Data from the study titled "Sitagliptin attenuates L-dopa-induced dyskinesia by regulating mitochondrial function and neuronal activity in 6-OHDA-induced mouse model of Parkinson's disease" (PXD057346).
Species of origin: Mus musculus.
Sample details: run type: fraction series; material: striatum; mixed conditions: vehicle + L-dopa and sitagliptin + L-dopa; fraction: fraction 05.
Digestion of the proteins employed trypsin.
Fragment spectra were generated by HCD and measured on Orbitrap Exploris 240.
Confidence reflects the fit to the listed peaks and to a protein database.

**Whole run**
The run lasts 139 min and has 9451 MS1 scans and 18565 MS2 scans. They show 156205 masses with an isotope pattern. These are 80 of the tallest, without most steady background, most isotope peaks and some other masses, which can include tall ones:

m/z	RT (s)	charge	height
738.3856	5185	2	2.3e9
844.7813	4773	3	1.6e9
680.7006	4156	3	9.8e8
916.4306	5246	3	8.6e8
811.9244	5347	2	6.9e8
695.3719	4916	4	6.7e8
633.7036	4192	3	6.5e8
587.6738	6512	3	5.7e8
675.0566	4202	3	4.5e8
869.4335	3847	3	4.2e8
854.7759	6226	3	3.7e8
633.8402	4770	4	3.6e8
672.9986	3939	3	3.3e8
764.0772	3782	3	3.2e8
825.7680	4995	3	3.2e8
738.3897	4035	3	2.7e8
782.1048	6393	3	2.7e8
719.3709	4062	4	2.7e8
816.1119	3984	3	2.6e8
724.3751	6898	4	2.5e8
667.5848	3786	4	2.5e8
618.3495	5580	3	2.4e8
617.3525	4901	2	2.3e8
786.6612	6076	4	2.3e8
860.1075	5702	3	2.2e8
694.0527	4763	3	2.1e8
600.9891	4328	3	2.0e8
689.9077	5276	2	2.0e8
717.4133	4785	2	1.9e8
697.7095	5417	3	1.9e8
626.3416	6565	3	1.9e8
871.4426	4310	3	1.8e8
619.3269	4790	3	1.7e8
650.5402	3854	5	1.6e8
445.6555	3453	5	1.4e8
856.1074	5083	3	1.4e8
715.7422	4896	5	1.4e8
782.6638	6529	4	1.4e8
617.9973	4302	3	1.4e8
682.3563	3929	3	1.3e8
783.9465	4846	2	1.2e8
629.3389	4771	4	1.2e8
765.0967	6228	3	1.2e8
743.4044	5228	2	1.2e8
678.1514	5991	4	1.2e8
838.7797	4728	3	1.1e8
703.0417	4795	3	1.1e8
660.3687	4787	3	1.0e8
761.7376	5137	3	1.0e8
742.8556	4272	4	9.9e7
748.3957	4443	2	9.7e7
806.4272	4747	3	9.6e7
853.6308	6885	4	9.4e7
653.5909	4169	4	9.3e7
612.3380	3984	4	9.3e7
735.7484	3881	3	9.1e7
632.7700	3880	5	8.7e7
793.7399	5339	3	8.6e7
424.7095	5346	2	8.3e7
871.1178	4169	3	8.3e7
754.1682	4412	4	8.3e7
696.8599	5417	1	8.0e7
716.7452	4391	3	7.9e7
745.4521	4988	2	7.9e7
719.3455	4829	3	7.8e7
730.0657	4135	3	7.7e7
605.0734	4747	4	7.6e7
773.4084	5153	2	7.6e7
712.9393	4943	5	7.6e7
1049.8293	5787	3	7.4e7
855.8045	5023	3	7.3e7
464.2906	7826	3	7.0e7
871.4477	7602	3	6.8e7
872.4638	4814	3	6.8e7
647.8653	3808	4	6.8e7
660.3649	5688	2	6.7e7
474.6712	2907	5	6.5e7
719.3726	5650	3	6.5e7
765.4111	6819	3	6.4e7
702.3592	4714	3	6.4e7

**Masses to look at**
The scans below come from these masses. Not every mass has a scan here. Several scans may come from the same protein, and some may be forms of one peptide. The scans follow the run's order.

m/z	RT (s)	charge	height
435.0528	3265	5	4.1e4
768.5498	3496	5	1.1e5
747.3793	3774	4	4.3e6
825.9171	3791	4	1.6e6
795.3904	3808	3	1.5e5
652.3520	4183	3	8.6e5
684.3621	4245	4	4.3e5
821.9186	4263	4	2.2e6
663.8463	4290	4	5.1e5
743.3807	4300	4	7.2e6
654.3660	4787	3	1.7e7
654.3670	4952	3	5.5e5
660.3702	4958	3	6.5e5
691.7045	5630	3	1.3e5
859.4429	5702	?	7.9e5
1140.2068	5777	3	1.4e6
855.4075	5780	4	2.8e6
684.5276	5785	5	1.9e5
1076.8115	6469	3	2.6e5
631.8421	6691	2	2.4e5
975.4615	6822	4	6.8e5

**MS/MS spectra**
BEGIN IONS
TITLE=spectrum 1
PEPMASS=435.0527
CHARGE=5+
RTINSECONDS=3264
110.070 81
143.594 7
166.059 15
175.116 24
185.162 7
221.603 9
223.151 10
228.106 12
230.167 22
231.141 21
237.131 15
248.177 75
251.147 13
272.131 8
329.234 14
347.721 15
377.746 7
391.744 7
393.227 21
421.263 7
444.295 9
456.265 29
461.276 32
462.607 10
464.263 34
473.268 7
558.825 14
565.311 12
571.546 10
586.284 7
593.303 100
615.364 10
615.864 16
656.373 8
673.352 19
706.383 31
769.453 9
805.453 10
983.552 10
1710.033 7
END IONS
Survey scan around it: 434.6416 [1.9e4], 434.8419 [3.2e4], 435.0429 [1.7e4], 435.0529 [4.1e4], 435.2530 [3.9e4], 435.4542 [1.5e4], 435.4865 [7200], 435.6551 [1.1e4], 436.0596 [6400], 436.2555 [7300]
Peptide call: [TMT6plex]-YAEIVHLTLPDGTK[TMT6plex]R (prob. 0.99)
Source protein: V-type proton ATPase subunit B, brain isoform (Atp6v1b2, P62814)
Labelled peaks: 175.116 y1+ +R | 558.825 y8++ | 615.364 y9++ +L | 456.265 y10+++ +H | 393.227 b1+ +[TMT6plex]-Y | 464.263 b2+ +A | 593.303 b3+ +E | 706.383 b4+ +I | 805.453 b5+ +V | 565.311 a3+ | 223.151 int HL-CO | 237.131 int VH | 251.147 int HL | 110.070 imm. H | 230.167 whole tag | 615.864 y9++ isotope

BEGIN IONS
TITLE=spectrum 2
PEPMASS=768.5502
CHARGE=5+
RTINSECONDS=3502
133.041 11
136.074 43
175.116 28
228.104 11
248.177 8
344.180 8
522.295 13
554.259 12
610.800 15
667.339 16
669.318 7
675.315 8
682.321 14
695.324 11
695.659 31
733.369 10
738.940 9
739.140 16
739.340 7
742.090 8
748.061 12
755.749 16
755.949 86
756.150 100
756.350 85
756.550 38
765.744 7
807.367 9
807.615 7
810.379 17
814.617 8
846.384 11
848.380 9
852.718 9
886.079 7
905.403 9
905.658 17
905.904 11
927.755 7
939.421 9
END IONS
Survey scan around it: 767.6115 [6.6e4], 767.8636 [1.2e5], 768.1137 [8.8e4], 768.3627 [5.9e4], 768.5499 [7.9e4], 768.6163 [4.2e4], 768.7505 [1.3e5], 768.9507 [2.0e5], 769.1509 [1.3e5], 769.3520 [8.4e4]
Peptide call: [TMT6plex]-ADRDQYELLC[Carbamidomethyl]M[Oxidation]DNTRRPVEEYEQC[Carbamidomethyl]YLAR (prob. 0.90)
Source protein: Inhibitor of carbonic anhydrase (Inhca, Q9DBD0)
Labelled peaks: 175.116 y1+ +R | 522.295 y4+ +YLA | 682.321 y5+ +C[Carbamidomethyl] | 810.379 y6+ +Q | 939.421 y7+ +E | 695.324 y16+++ | 344.180 b4++ | 554.259 b7++ +QYE | 610.800 b8++ +L | 667.339 b9++ +L | 848.380 y13-NH3++ | 755.749 precursor-CH4SO^5 | 133.041 imm. C(cam) | 136.074 imm. Y

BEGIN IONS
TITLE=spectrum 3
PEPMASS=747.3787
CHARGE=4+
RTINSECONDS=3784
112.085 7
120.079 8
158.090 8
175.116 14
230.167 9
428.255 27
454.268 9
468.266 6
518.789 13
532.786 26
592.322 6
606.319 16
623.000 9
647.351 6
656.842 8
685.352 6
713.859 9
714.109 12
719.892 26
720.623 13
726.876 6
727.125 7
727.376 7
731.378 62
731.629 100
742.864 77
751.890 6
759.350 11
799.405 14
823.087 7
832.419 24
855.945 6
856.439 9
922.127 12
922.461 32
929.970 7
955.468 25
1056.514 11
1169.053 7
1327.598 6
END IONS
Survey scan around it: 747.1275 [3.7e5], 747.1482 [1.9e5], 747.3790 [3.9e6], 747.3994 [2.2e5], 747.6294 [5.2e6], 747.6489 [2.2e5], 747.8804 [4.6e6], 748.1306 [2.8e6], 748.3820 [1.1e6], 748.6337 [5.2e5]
Peptide call: [TMT6plex]-K[TMT6plex]TSC[Carbamidomethyl]EFTGDILRTPVSEDM[Oxidation]LGR (prob. 0.99)
Source protein: V-type proton ATPase subunit B, brain isoform (Atp6v1b2, P62814)
Labelled peaks: 175.116 y1+ +R | 751.890 y13++ | 468.266 b4++ | 532.786 b5++ +E | 606.319 b6++ +F | 656.842 b7++ +T | 685.352 b8++ +G | 742.864 b9++ +D | 799.405 b10++ +I | 855.945 b11++ +L | 623.000 b12+++ +R | 832.419 b18+++ | 158.090 y1-NH3+ | 428.255 y4-CH4SO+ | 759.350 y7-CH4SO+ | 955.468 y9-CH4SO+ | 1056.514 y10-CH4SO+ | 719.892 y13-CH4SO++ | 731.378 precursor-CH4SO++++ | 454.268 int RTPV | 112.085 imm. R-NH3 | 120.079 imm. F | 230.167 whole tag | 731.629 precursor-CH4SO++++ isotope

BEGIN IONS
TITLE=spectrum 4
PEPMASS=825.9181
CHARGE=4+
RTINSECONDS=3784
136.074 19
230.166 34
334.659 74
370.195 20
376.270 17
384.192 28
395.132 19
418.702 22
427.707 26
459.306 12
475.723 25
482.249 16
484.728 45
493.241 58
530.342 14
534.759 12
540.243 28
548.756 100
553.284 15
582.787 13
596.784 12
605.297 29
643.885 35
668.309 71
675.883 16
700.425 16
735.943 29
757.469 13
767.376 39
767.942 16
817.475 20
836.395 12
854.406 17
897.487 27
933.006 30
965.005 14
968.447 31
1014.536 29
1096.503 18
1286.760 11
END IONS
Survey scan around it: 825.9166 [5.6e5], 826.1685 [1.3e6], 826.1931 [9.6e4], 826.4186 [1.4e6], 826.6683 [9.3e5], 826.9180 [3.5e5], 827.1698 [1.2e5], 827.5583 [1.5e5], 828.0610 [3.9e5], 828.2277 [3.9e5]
Peptide call: [TMT6plex]-DHADVSNQLYAC[Carbamidomethyl]YAIGK[TMT6plex]DVQAM[Oxidation]K[TMT6plex] (prob. 0.99)
Source protein: V-type proton ATPase subunit B, brain isoform (Atp6v1b2, P62814)
Labelled peaks: 376.270 y1+ +K[TMT6plex] | 675.883 y8++ | 767.942 y10++ +AI | 965.005 y13++ +AC[Carbamidomethyl]Y | 482.249 b2+ +[TMT6plex]-DH | 553.284 b3+ +A | 668.309 b4+ +D | 334.659 b4++ | 767.376 b5+ +V | 384.192 b5++ | 854.406 b6+ +S | 427.707 b6++ | 968.447 b7+ +N | 484.728 b7++ | 1096.503 b8+ +Q | 548.756 b8++ | 605.297 b9++ +L | 459.306 y2-CH4SO+ | 530.342 y3-CH4SO+ | 757.469 y5-CH4SO+ | 1286.760 y8-CH4SO+ | 643.885 y8-CH4SO++ | 735.943 y10-CH4SO++ | 933.006 y13-CH4SO++ | 836.395 b6-H2O+ | 418.702 b6-H2O++ | 475.723 b7-H2O++ | 540.243 b8-NH3++ | 596.784 b9-NH3++ | 395.132 int YAC[Carbamidomethyl] | 136.074 imm. Y | 230.166 whole tag

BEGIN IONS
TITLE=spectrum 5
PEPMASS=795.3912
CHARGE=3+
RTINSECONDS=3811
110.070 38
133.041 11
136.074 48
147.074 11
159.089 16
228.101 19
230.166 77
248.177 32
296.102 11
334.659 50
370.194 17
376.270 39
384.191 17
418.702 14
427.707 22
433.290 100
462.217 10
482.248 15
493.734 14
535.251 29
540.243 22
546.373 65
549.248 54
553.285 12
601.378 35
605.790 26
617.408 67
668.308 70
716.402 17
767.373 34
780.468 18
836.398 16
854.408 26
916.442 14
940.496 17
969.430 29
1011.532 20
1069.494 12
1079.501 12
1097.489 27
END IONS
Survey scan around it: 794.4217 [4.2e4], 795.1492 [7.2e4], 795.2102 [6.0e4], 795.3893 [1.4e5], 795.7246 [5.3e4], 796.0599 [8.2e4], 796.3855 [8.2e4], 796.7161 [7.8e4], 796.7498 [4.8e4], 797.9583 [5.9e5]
Against scan 4, the neutral mass is about 916.49 Da lighter. Shared peaks include that scan's b3+, b4+, b4++, b5+, b5++, b6+, b6++ and y1+.
Peptide call: [TMT6plex]-DHADVSN[Deamidated]QLYAC[Carbamidomethyl]YAIGK[TMT6plex] (prob. 0.95)
Source protein: V-type proton ATPase subunit B, brain isoform (Atp6v1b2, P62814)
Labelled peaks: 376.270 y1+ +K[TMT6plex] | 433.290 y2+ +G | 546.373 y3+ +I | 617.408 y4+ +A | 780.468 y5+ +Y | 940.496 y6+ +C[Carbamidomethyl] | 1011.532 y7+ +A | 916.442 y14++ | 482.248 b2+ +[TMT6plex]-DH | 553.285 b3+ +A | 668.308 b4+ +D | 334.659 b4++ | 767.373 b5+ +V | 384.191 b5++ | 854.408 b6+ +S | 427.707 b6++ | 969.430 b7+ +N[Deamidated] | 1097.489 b8+ +Q | 549.248 b8++ | 605.790 b9++ +L | 836.398 b6-H2O+ | 418.702 b6-H2O++ | 540.243 b8-H2O++ | 1069.494 a8+ | 110.070 imm. H | 133.041 imm. C(cam) | 136.074 imm. Y | 230.166 whole tag

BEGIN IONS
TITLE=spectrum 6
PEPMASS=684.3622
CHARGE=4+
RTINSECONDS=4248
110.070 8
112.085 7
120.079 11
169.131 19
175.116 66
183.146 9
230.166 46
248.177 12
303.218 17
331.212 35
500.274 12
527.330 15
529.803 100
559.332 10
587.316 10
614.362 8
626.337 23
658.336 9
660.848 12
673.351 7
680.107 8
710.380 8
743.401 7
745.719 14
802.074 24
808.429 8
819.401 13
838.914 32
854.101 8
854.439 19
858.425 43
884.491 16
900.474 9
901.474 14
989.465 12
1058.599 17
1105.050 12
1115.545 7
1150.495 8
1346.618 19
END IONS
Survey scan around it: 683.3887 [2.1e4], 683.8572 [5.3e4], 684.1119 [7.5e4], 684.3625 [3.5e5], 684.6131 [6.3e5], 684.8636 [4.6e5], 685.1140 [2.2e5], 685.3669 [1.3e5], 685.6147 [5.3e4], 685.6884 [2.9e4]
Peptide call: [TMT6plex]-TPVSEDMLGRVFN[Deamidated]GSGK[TMT6plex]PIDR (prob. 0.99)
Source protein: V-type proton ATPase subunit B, brain isoform (Atp6v1b2, P62814)
Labelled peaks: 175.116 y1+ +R | 500.274 y4+ +PID | 1058.599 y8+ | 529.803 y8++ | 587.316 y9++ +N[Deamidated] | 660.848 y10++ +F | 710.380 y11++ +V | 626.337 y15+++ | 802.074 y20+++ | 331.212 b1+ +[TMT6plex]-T | 527.330 b3+ +PV | 614.362 b4+ +S | 743.401 b5+ +E | 858.425 b6+ +D | 989.465 b7+ +M | 658.336 b10++ +LGR | 838.914 b13++ +VFN[Deamidated] | 745.719 b17+++ | 854.101 b20+++ +PID | 808.429 y13-NH3++ | 303.218 a1+ | 680.107 precursor-NH3++++ | 559.332 int GSGK[TMT6plex] | 112.085 imm. R-NH3 | 120.079 imm. F | 230.166 whole tag | 854.439 b20+++ isotope

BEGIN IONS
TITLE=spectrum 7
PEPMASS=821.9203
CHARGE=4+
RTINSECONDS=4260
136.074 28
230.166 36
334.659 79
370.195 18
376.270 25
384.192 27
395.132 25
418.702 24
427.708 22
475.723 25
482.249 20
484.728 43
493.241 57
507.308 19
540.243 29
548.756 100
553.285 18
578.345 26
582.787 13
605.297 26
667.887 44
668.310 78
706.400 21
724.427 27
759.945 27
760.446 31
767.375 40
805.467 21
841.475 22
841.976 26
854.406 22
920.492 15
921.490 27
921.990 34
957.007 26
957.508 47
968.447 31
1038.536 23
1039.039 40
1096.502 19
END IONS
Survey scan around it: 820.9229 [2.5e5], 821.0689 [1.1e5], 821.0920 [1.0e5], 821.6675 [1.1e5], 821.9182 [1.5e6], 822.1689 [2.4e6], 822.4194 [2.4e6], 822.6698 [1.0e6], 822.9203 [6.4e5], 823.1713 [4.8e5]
Relative to scan 4, this peptide measures about 15.99 Da lighter. The peaks in common include that scan's b6+, b6++, b7+, b7++, b8+, b8++, b9++ and y1+. Moved by the same mass, divided by the ion's charge: scan 4's y8++ to 667.887, y10++ to 759.945, y13++ to 957.007.
Peptide call: [TMT6plex]-DHADVSNQLYAC[Carbamidomethyl]YAIGK[TMT6plex]DVQAMK[TMT6plex] (prob. 0.99)
Source protein: V-type proton ATPase subunit B, brain isoform (Atp6v1b2, P62814)
Labelled peaks: 376.270 y1+ +K[TMT6plex] | 507.308 y2+ +M | 578.345 y3+ +A | 706.400 y4+ +Q | 805.467 y5+ +V | 920.492 y6+ +D | 667.887 y8++ +GK[TMT6plex] | 724.427 y9++ +I | 759.945 y10++ +A | 841.475 y11++ +Y | 921.490 y12++ +C[Carbamidomethyl] | 957.007 y13++ +A | 1038.536 y14++ +Y | 482.249 b2+ +[TMT6plex]-DH | 553.285 b3+ +A | 668.310 b4+ +D | 334.659 b4++ | 767.375 b5+ +V | 384.192 b5++ | 854.406 b6+ +S | 427.708 b6++ | 968.447 b7+ +N | 484.728 b7++ | 1096.502 b8+ +Q | 548.756 b8++ | 605.297 b9++ +L | 418.702 b6-H2O++ | 475.723 b7-H2O++ | 540.243 b8-NH3++ | 395.132 int YAC[Carbamidomethyl] | 136.074 imm. Y | 230.166 whole tag | 760.446 y10++ isotope | 841.976 y11++ isotope | 921.990 y12++ isotope | 957.508 y13++ isotope | 1039.039 y14++ isotope

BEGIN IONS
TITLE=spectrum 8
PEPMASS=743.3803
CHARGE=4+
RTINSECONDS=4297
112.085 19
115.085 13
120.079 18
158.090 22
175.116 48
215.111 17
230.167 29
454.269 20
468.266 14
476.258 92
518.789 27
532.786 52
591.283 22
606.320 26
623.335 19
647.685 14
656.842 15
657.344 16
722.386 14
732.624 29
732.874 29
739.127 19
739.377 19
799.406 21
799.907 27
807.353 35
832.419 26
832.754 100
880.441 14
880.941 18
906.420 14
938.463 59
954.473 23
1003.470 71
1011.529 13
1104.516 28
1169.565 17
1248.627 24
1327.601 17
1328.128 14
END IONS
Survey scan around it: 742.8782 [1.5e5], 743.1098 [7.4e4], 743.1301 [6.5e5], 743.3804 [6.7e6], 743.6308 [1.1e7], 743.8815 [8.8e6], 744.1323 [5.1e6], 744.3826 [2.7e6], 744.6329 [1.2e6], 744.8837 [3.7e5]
Against scan 3, the neutral mass is about 15.99 Da lighter. The peaks in common include that scan's b4++, b5++, b6++, b7++, b10++, b18+++ and y1+.
Peptide call: [TMT6plex]-K[TMT6plex]TSC[Carbamidomethyl]EFTGDILRTPVSEDMLGR (prob. 0.99)
Source protein: V-type proton ATPase subunit B, brain isoform (Atp6v1b2, P62814)
Labelled peaks: 175.116 y1+ +R | 476.258 y4+ +MLG | 591.283 y5+ +D | 807.353 y7+ +SE | 906.420 y8+ +V | 1003.470 y9+ +P | 1104.516 y10+ +T | 880.441 y16++ | 468.266 b4++ | 532.786 b5++ +E | 606.320 b6++ +F | 656.842 b7++ +T | 799.406 b10++ +GDI | 832.419 b18+++ | 158.090 y1-NH3+ | 215.111 y2-NH3+ | 739.127 precursor-NH3++++ | 454.269 int RTPV | 112.085 imm. R-NH3 | 120.079 imm. F | 230.167 whole tag | 657.344 b7++ isotope | 739.377 precursor-NH3++++ isotope | 799.907 b10++ isotope | 880.941 y16++ isotope

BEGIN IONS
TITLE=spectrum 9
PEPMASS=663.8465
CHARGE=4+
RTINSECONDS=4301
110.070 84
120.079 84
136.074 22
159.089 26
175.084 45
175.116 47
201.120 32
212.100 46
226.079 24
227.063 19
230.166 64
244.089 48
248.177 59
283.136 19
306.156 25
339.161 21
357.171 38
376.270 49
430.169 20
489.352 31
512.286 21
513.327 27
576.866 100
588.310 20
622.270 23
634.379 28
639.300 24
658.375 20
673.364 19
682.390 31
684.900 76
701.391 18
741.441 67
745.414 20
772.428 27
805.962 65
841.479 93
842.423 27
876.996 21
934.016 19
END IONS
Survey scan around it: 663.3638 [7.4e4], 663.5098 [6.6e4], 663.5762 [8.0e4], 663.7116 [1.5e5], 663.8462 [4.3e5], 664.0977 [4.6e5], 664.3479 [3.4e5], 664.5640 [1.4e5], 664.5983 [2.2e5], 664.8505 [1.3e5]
Peptide call: QDLPNAM[Oxidation]NAAEITDK[TMT6plex]LGLHSLR (prob. 0.99)
Source protein: ADP-ribosylation factor 1 (Arf1, P84078) (or a close relative)
Labelled peaks: 175.116 y1+ +R | 512.286 y4+ +HSL | 682.390 y6+ +GL | 576.866 y8++ +K[TMT6plex]L | 634.379 y9++ +D | 684.900 y10++ +T | 741.441 y11++ +I | 805.962 y12++ +E | 841.479 y13++ +A | 876.996 y14++ +A | 934.016 y15++ +N | 244.089 b2+ +QD | 357.171 b3+ +L | 639.300 b6+ +PNA | 226.079 b2-H2O+ | 227.063 b2-NH3+ | 339.161 b3-H2O+ | 622.270 b6-NH3+ | 201.120 int SL | 212.100 int PN | 283.136 int PNA | 430.169 int PNAM[Oxidation] | 110.070 imm. H | 230.166 whole tag

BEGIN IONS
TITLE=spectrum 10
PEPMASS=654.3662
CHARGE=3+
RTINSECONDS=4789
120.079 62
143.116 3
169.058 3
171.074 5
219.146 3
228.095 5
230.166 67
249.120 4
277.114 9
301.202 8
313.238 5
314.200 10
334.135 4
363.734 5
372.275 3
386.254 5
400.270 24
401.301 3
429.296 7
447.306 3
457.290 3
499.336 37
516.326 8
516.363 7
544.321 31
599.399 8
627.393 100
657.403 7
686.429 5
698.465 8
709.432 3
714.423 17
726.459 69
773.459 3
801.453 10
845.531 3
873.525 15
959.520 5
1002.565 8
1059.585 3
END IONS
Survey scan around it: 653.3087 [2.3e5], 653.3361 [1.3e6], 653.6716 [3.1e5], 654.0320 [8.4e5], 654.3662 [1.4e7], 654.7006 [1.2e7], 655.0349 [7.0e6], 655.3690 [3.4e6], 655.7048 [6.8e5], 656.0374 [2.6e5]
Peptide call: [TMT6plex]-AVVQVFEGTSGID[Dehydrated]AK[TMT6plex] (prob. 0.90)
Source protein: V-type proton ATPase subunit B, brain isoform (Atp6v1b2, P62814)
Labelled peaks: 447.306 y2+ +AK[TMT6plex] | 544.321 y3+ +D[Dehydrated] | 657.403 y4+ +I | 714.423 y5+ +G | 801.453 y6+ +S | 959.520 y8+ +GT | 301.202 b1+ +[TMT6plex]-A | 400.270 b2+ +V | 499.336 b3+ +V | 627.393 b4+ +Q | 726.459 b5+ +V | 873.525 b6+ +F | 1002.565 b7+ +E | 1059.585 b8+ +G | 429.296 y2-H2O+ | 709.432 b5-NH3+ | 372.275 a2+ | 599.399 a4+ | 698.465 a5+ | 845.531 a6+ | 169.058 int D[Dehydrated]A | 249.120 int FE-CO | 277.114 int FE | 334.135 int FEG | 120.079 imm. F | 230.166 whole tag

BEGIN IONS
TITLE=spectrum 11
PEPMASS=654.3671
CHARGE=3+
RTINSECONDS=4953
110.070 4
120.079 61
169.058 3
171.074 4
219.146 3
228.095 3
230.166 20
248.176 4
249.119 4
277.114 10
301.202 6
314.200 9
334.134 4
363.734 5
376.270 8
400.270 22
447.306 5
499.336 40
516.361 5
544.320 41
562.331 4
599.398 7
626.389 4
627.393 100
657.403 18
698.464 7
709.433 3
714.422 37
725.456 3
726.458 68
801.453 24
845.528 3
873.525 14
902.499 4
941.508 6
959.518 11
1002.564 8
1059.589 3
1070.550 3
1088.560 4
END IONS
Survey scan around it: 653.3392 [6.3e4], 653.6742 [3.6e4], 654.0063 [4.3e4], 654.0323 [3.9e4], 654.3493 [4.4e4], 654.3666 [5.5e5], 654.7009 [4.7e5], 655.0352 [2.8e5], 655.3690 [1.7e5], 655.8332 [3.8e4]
Same precursor as scan 10, but 3 min later. The peaks in common include scan 10's b7+, b8+, y2+, y3+, y4+, y5+, y6+ and y8+.
Peptide call: [TMT6plex]-AVVQVFEGTSGID[Dehydrated]AK[TMT6plex] (prob. 0.90)
Source protein: V-type proton ATPase subunit B, brain isoform (Atp6v1b2, P62814)
Labelled peaks: 376.270 y1+ +K[TMT6plex] | 447.306 y2+ +A | 544.320 y3+ +D[Dehydrated] | 657.403 y4+ +I | 714.422 y5+ +G | 801.453 y6+ +S | 902.499 y7+ +T | 959.518 y8+ +G | 1088.560 y9+ +E | 301.202 b1+ +[TMT6plex]-A | 400.270 b2+ +V | 499.336 b3+ +V | 627.393 b4+ +Q | 726.458 b5+ +V | 873.525 b6+ +F | 1002.564 b7+ +E | 1059.589 b8+ +G | 941.508 y8-H2O+ | 1070.550 y9-H2O+ | 709.433 b5-NH3+ | 599.398 a4+ | 698.464 a5+ | 845.528 a6+ | 169.058 int D[Dehydrated]A | 249.119 int FE-CO | 277.114 int FE | 334.134 int FEG | 120.079 imm. F | 230.166 whole tag

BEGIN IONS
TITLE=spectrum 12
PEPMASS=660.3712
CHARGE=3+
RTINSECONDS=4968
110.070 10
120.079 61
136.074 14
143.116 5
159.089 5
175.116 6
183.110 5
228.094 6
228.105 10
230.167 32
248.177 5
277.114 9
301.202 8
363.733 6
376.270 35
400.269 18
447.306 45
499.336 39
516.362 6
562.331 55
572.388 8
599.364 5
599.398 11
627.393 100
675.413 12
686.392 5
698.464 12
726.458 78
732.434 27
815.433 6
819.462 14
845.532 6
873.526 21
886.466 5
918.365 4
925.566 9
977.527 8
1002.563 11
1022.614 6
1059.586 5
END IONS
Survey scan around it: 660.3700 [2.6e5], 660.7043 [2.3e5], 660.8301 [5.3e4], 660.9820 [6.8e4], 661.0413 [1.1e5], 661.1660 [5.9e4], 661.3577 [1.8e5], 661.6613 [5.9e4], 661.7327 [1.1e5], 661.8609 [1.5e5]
Relative to scan 11, this peptide measures about 18.01 Da heavier. Shared peaks include scan 11's b3+, b4+, b5+, b6+, b7+, b8+, y1+ and y2+. Shifted by that mass: scan 11's y3+ to 562.331, y4+ to 675.413, y5+ to 732.434, y6+ to 819.462, y8+ to 977.527.
Peptide call: [TMT6plex]-AVVQVFEGTSGIDAK[TMT6plex] (prob. 0.99)
Source protein: V-type proton ATPase subunit B, brain isoform (Atp6v1b2, P62814)
Labelled peaks: 376.270 y1+ +K[TMT6plex] | 447.306 y2+ +A | 562.331 y3+ +D | 675.413 y4+ +I | 732.434 y5+ +G | 819.462 y6+ +S | 977.527 y8+ +GT | 301.202 b1+ +[TMT6plex]-A | 400.269 b2+ +V | 499.336 b3+ +V | 627.393 b4+ +Q | 726.458 b5+ +V | 873.526 b6+ +F | 1002.563 b7+ +E | 1059.586 b8+ +G | 599.398 a4+ | 698.464 a5+ | 845.532 a6+ | 277.114 int FE | 120.079 imm. F | 230.167 whole tag

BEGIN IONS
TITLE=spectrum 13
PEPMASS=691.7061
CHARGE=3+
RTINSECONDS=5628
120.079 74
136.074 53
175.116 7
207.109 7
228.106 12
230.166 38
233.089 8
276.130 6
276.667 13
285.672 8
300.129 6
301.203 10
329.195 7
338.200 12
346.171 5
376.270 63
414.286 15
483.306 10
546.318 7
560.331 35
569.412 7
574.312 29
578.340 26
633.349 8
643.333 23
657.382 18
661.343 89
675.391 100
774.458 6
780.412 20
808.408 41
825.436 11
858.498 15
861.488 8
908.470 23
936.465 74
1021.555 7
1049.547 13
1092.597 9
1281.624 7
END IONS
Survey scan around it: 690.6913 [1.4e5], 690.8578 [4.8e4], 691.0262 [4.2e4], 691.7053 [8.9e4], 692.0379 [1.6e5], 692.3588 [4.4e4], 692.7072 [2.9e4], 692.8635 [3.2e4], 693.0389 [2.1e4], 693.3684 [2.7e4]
Peptide call: [TMT6plex]-ALC[Carbamidomethyl]SFQIYSVPW[Oxidation]K[TMT6plex] (prob. 0.75); or another sequence or form (prob. 0.25)
Source protein: Cystatin-C (Cst3, P21460), if the peptide is right
Labelled peaks: 376.270 y1+ +K[TMT6plex] | 578.340 y2+ +W[Oxidation] | 675.391 y3+ +P | 338.200 y3++ | 774.458 y4+ +V | 861.488 y5+ +S | 633.349 y8++ +QIY | 301.203 b1+ +[TMT6plex]-A | 414.286 b2+ +L | 574.312 b3+ +C[Carbamidomethyl] | 661.343 b4+ +S | 808.408 b5+ +F | 936.465 b6+ +Q | 1049.547 b7+ +I | 560.331 y2-H2O+ | 657.382 y3-H2O+ | 643.333 b4-H2O+ | 1281.624 b9-H2O+ | 546.318 a3+ | 780.412 a5+ | 908.470 a6+ | 1021.555 a7+ | 276.130 int FQ | 300.129 int PW[Oxidation] | 120.079 imm. F | 136.074 imm. Y | 230.166 whole tag

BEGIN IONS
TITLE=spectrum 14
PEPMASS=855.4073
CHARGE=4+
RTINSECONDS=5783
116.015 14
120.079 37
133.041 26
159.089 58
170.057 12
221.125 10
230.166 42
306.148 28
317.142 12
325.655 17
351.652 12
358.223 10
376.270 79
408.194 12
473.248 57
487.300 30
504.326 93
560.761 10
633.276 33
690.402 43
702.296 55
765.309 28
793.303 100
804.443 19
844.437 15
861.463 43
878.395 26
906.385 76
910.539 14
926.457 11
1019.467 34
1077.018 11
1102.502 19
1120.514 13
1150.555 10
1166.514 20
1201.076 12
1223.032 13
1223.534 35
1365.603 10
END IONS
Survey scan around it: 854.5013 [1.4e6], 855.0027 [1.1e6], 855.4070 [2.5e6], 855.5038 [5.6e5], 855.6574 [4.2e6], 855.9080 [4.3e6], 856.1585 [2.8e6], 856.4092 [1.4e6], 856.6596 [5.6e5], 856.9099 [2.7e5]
Peptide call: [TMT6plex]-GADC[Carbamidomethyl]C[Carbamidomethyl]LLTFSVDDRQSFENLGNWQK[TMT6plex] (prob. 0.99)
Source protein: Ras-related protein Rab-9B (Rab9b, Q8BHH2)
Labelled peaks: 376.270 y1+ +K[TMT6plex] | 504.326 y2+ +Q | 690.402 y3+ +W | 804.443 y4+ +N | 861.463 y5+ +G | 358.223 b2+ +[TMT6plex]-GA | 473.248 b3+ +D | 633.276 b4+ +C[Carbamidomethyl] | 793.303 b5+ +C[Carbamidomethyl] | 906.385 b6+ +L | 1019.467 b7+ +L | 1120.514 b8+ +T | 1223.032 b19++ | 487.300 y2-NH3+ | 844.437 y5-NH3+ | 1102.502 b8-H2O+ | 765.309 a5+ | 878.395 a6+ | 120.079 imm. F | 133.041 imm. C(cam) | 159.089 imm. W | 230.166 whole tag | 1223.534 b19++ isotope

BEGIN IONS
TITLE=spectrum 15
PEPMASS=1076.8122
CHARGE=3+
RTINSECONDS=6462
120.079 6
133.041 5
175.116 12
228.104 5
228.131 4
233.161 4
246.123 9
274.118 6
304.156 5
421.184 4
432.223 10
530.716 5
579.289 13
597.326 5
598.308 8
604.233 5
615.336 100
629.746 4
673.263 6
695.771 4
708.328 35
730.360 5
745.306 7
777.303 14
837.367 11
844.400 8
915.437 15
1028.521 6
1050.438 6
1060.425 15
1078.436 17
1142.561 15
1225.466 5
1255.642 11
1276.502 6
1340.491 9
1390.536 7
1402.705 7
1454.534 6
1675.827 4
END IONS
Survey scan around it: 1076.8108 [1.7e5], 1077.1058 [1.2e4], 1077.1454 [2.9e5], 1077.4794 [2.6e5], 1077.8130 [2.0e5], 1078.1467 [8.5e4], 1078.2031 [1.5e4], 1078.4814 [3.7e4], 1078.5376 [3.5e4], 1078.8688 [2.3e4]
Peptide call: [TMT6plex]-SDFEEN[Ammonia-loss]GSM[Oxidation]DNVC[Carbamidomethyl]LFLNLANDPTIER (prob. 0.70); or another sequence or form (prob. 0.30)
Source protein: V-type proton ATPase subunit B, brain isoform (Atp6v1b2, P62814), if the peptide is right
Labelled peaks: 175.116 y1+ +R | 304.156 y2+ +E | 615.336 y5+ +PTI | 730.360 y6+ +D | 844.400 y7+ +N | 915.437 y8+ +A | 1028.521 y9+ +L | 1142.561 y10+ +N | 1255.642 y11+ +L | 1402.705 y12+ +F | 1675.827 y14+ +C[Carbamidomethyl]L | 432.223 b2+ +[TMT6plex]-SD | 579.289 b3+ +F | 708.328 b4+ +E | 837.367 b5+ +E | 1078.436 b8+ +N[Ammonia-loss]GS | 1225.466 b9+ +M[Oxidation] | 1340.491 b10+ +D | 1454.534 b11+ +N | 597.326 y5-H2O+ | 598.308 y5-NH3+ | 1060.425 b8-H2O+ | 1276.502 b10-CH4SO+ | 1390.536 b11-CH4SO+ | 1050.438 a8+ | 228.131 int LN | 246.123 int C[Carbamidomethyl]L-CO | 274.118 int C[Carbamidomethyl]L | 421.184 int C[Carbamidomethyl]LF | 120.079 imm. F | 133.041 imm. C(cam)

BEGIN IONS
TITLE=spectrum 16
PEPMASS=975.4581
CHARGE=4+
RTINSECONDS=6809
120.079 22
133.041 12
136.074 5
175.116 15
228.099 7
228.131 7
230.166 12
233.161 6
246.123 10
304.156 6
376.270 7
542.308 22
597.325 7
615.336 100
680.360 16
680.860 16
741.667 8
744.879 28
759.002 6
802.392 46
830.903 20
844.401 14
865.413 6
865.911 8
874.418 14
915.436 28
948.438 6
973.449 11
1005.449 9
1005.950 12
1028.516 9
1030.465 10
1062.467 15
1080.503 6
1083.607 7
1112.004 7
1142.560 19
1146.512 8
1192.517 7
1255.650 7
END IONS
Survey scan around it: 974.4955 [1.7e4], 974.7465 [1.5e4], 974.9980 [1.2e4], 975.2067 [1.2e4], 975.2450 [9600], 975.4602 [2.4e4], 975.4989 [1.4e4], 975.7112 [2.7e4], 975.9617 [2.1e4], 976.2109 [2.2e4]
Peptide call: [TMT6plex]-FFK[TMT6plex]SDFEEN[Deamidated]GSM[Oxidation]DNVC[Carbamidomethyl]LFLNLANDPTIER selected as M+1 (prob. 0.85); or another sequence or form (prob. 0.15)
Source protein: V-type proton ATPase subunit B, brain isoform (Atp6v1b2, P62814)
Labelled peaks: 175.116 y1+ +R | 304.156 y2+ +E | 615.336 y5+ +PTI | 844.401 y7+ +ND | 915.436 y8+ +A | 1028.516 y9+ +L | 1142.560 y10+ +N | 1255.650 y11+ +L | 1083.607 b5+ | 542.308 b5++ | 680.360 b7++ +FE | 744.879 b8++ +E | 802.392 b9++ +N[Deamidated] | 830.903 b10++ +G | 874.418 b11++ +S | 1005.449 b13++ +M[Oxidation]D | 1062.467 b14++ +N | 1112.004 b15++ +V | 597.325 y5-H2O+ | 865.413 b11-H2O++ | 865.911 b11-NH3++ | 228.131 int LN | 120.079 imm. F | 133.041 imm. C(cam) | 230.166 whole tag | 680.860 b7++ isotope | 1005.950 b13++ isotope

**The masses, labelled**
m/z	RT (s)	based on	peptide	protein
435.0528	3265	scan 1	[TMT6plex]-YAEIVHLTLPDGTK[TMT6plex]R	Atp6v1b2
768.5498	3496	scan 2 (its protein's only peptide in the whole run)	[TMT6plex]-ADRDQYELLC[Carbamidomethyl]M[Oxidation]DNTRRPVEEYEQC[Carbamidomethyl]YLAR	Inhca (rests on one peptide)
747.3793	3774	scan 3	[TMT6plex]-K[TMT6plex]TSC[Carbamidomethyl]EFTGDILRTPVSEDM[Oxidation]LGR	Atp6v1b2
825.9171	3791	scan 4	[TMT6plex]-DHADVSNQLYAC[Carbamidomethyl]YAIGK[TMT6plex]DVQAM[Oxidation]K[TMT6plex]	Atp6v1b2
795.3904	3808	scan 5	[TMT6plex]-DHADVSN[Deamidated]QLYAC[Carbamidomethyl]YAIGK[TMT6plex]	Atp6v1b2
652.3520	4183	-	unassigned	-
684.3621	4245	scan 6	[TMT6plex]-TPVSEDMLGRVFN[Deamidated]GSGK[TMT6plex]PIDR	Atp6v1b2
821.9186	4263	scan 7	[TMT6plex]-DHADVSNQLYAC[Carbamidomethyl]YAIGK[TMT6plex]DVQAMK[TMT6plex]	Atp6v1b2
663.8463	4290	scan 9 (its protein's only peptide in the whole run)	QDLPNAM[Oxidation]NAAEITDK[TMT6plex]LGLHSLR	Arf1 (or a close relative) (rests on one peptide)
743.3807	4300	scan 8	[TMT6plex]-K[TMT6plex]TSC[Carbamidomethyl]EFTGDILRTPVSEDMLGR	Atp6v1b2
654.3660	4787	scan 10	[TMT6plex]-AVVQVFEGTSGID[Dehydrated]AK[TMT6plex]	Atp6v1b2
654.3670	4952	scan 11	[TMT6plex]-AVVQVFEGTSGID[Dehydrated]AK[TMT6plex]	Atp6v1b2
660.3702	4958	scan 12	[TMT6plex]-AVVQVFEGTSGIDAK[TMT6plex]	Atp6v1b2
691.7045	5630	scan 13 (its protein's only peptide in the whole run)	[TMT6plex]-ALC[Carbamidomethyl]SFQIYSVPW[Oxidation]K[TMT6plex] (uncertain)	Cst3, if the peptide is right (rests on one peptide)
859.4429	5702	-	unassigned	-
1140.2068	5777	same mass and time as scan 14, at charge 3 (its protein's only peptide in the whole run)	[TMT6plex]-GADC[Carbamidomethyl]C[Carbamidomethyl]LLTFSVDDRQSFENLGNWQK[TMT6plex]	Rab9b (rests on one peptide)
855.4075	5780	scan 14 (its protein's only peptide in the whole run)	[TMT6plex]-GADC[Carbamidomethyl]C[Carbamidomethyl]LLTFSVDDRQSFENLGNWQK[TMT6plex]	Rab9b (rests on one peptide)
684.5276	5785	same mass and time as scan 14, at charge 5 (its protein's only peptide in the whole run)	[TMT6plex]-GADC[Carbamidomethyl]C[Carbamidomethyl]LLTFSVDDRQSFENLGNWQK[TMT6plex]	Rab9b (rests on one peptide)
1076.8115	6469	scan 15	[TMT6plex]-SDFEEN[Ammonia-loss]GSM[Oxidation]DNVC[Carbamidomethyl]LFLNLANDPTIER (uncertain)	Atp6v1b2, if the peptide is right
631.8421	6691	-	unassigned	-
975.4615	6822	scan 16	[TMT6plex]-FFK[TMT6plex]SDFEEN[Deamidated]GSM[Oxidation]DNVC[Carbamidomethyl]LFLNLANDPTIER selected as M+1	Atp6v1b2

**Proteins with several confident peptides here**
- Scans 1, 3, 4, 5, 6, 7, 8, 10, 11, 12 and 16: 7 peptides of V-type proton ATPase subunit B, brain isoform (Atp6v1b2, P62814). These scans cover residues 68-82, 94-141, 243-271 and 414-436 of its 511 residues. Scan 15 may belong here too.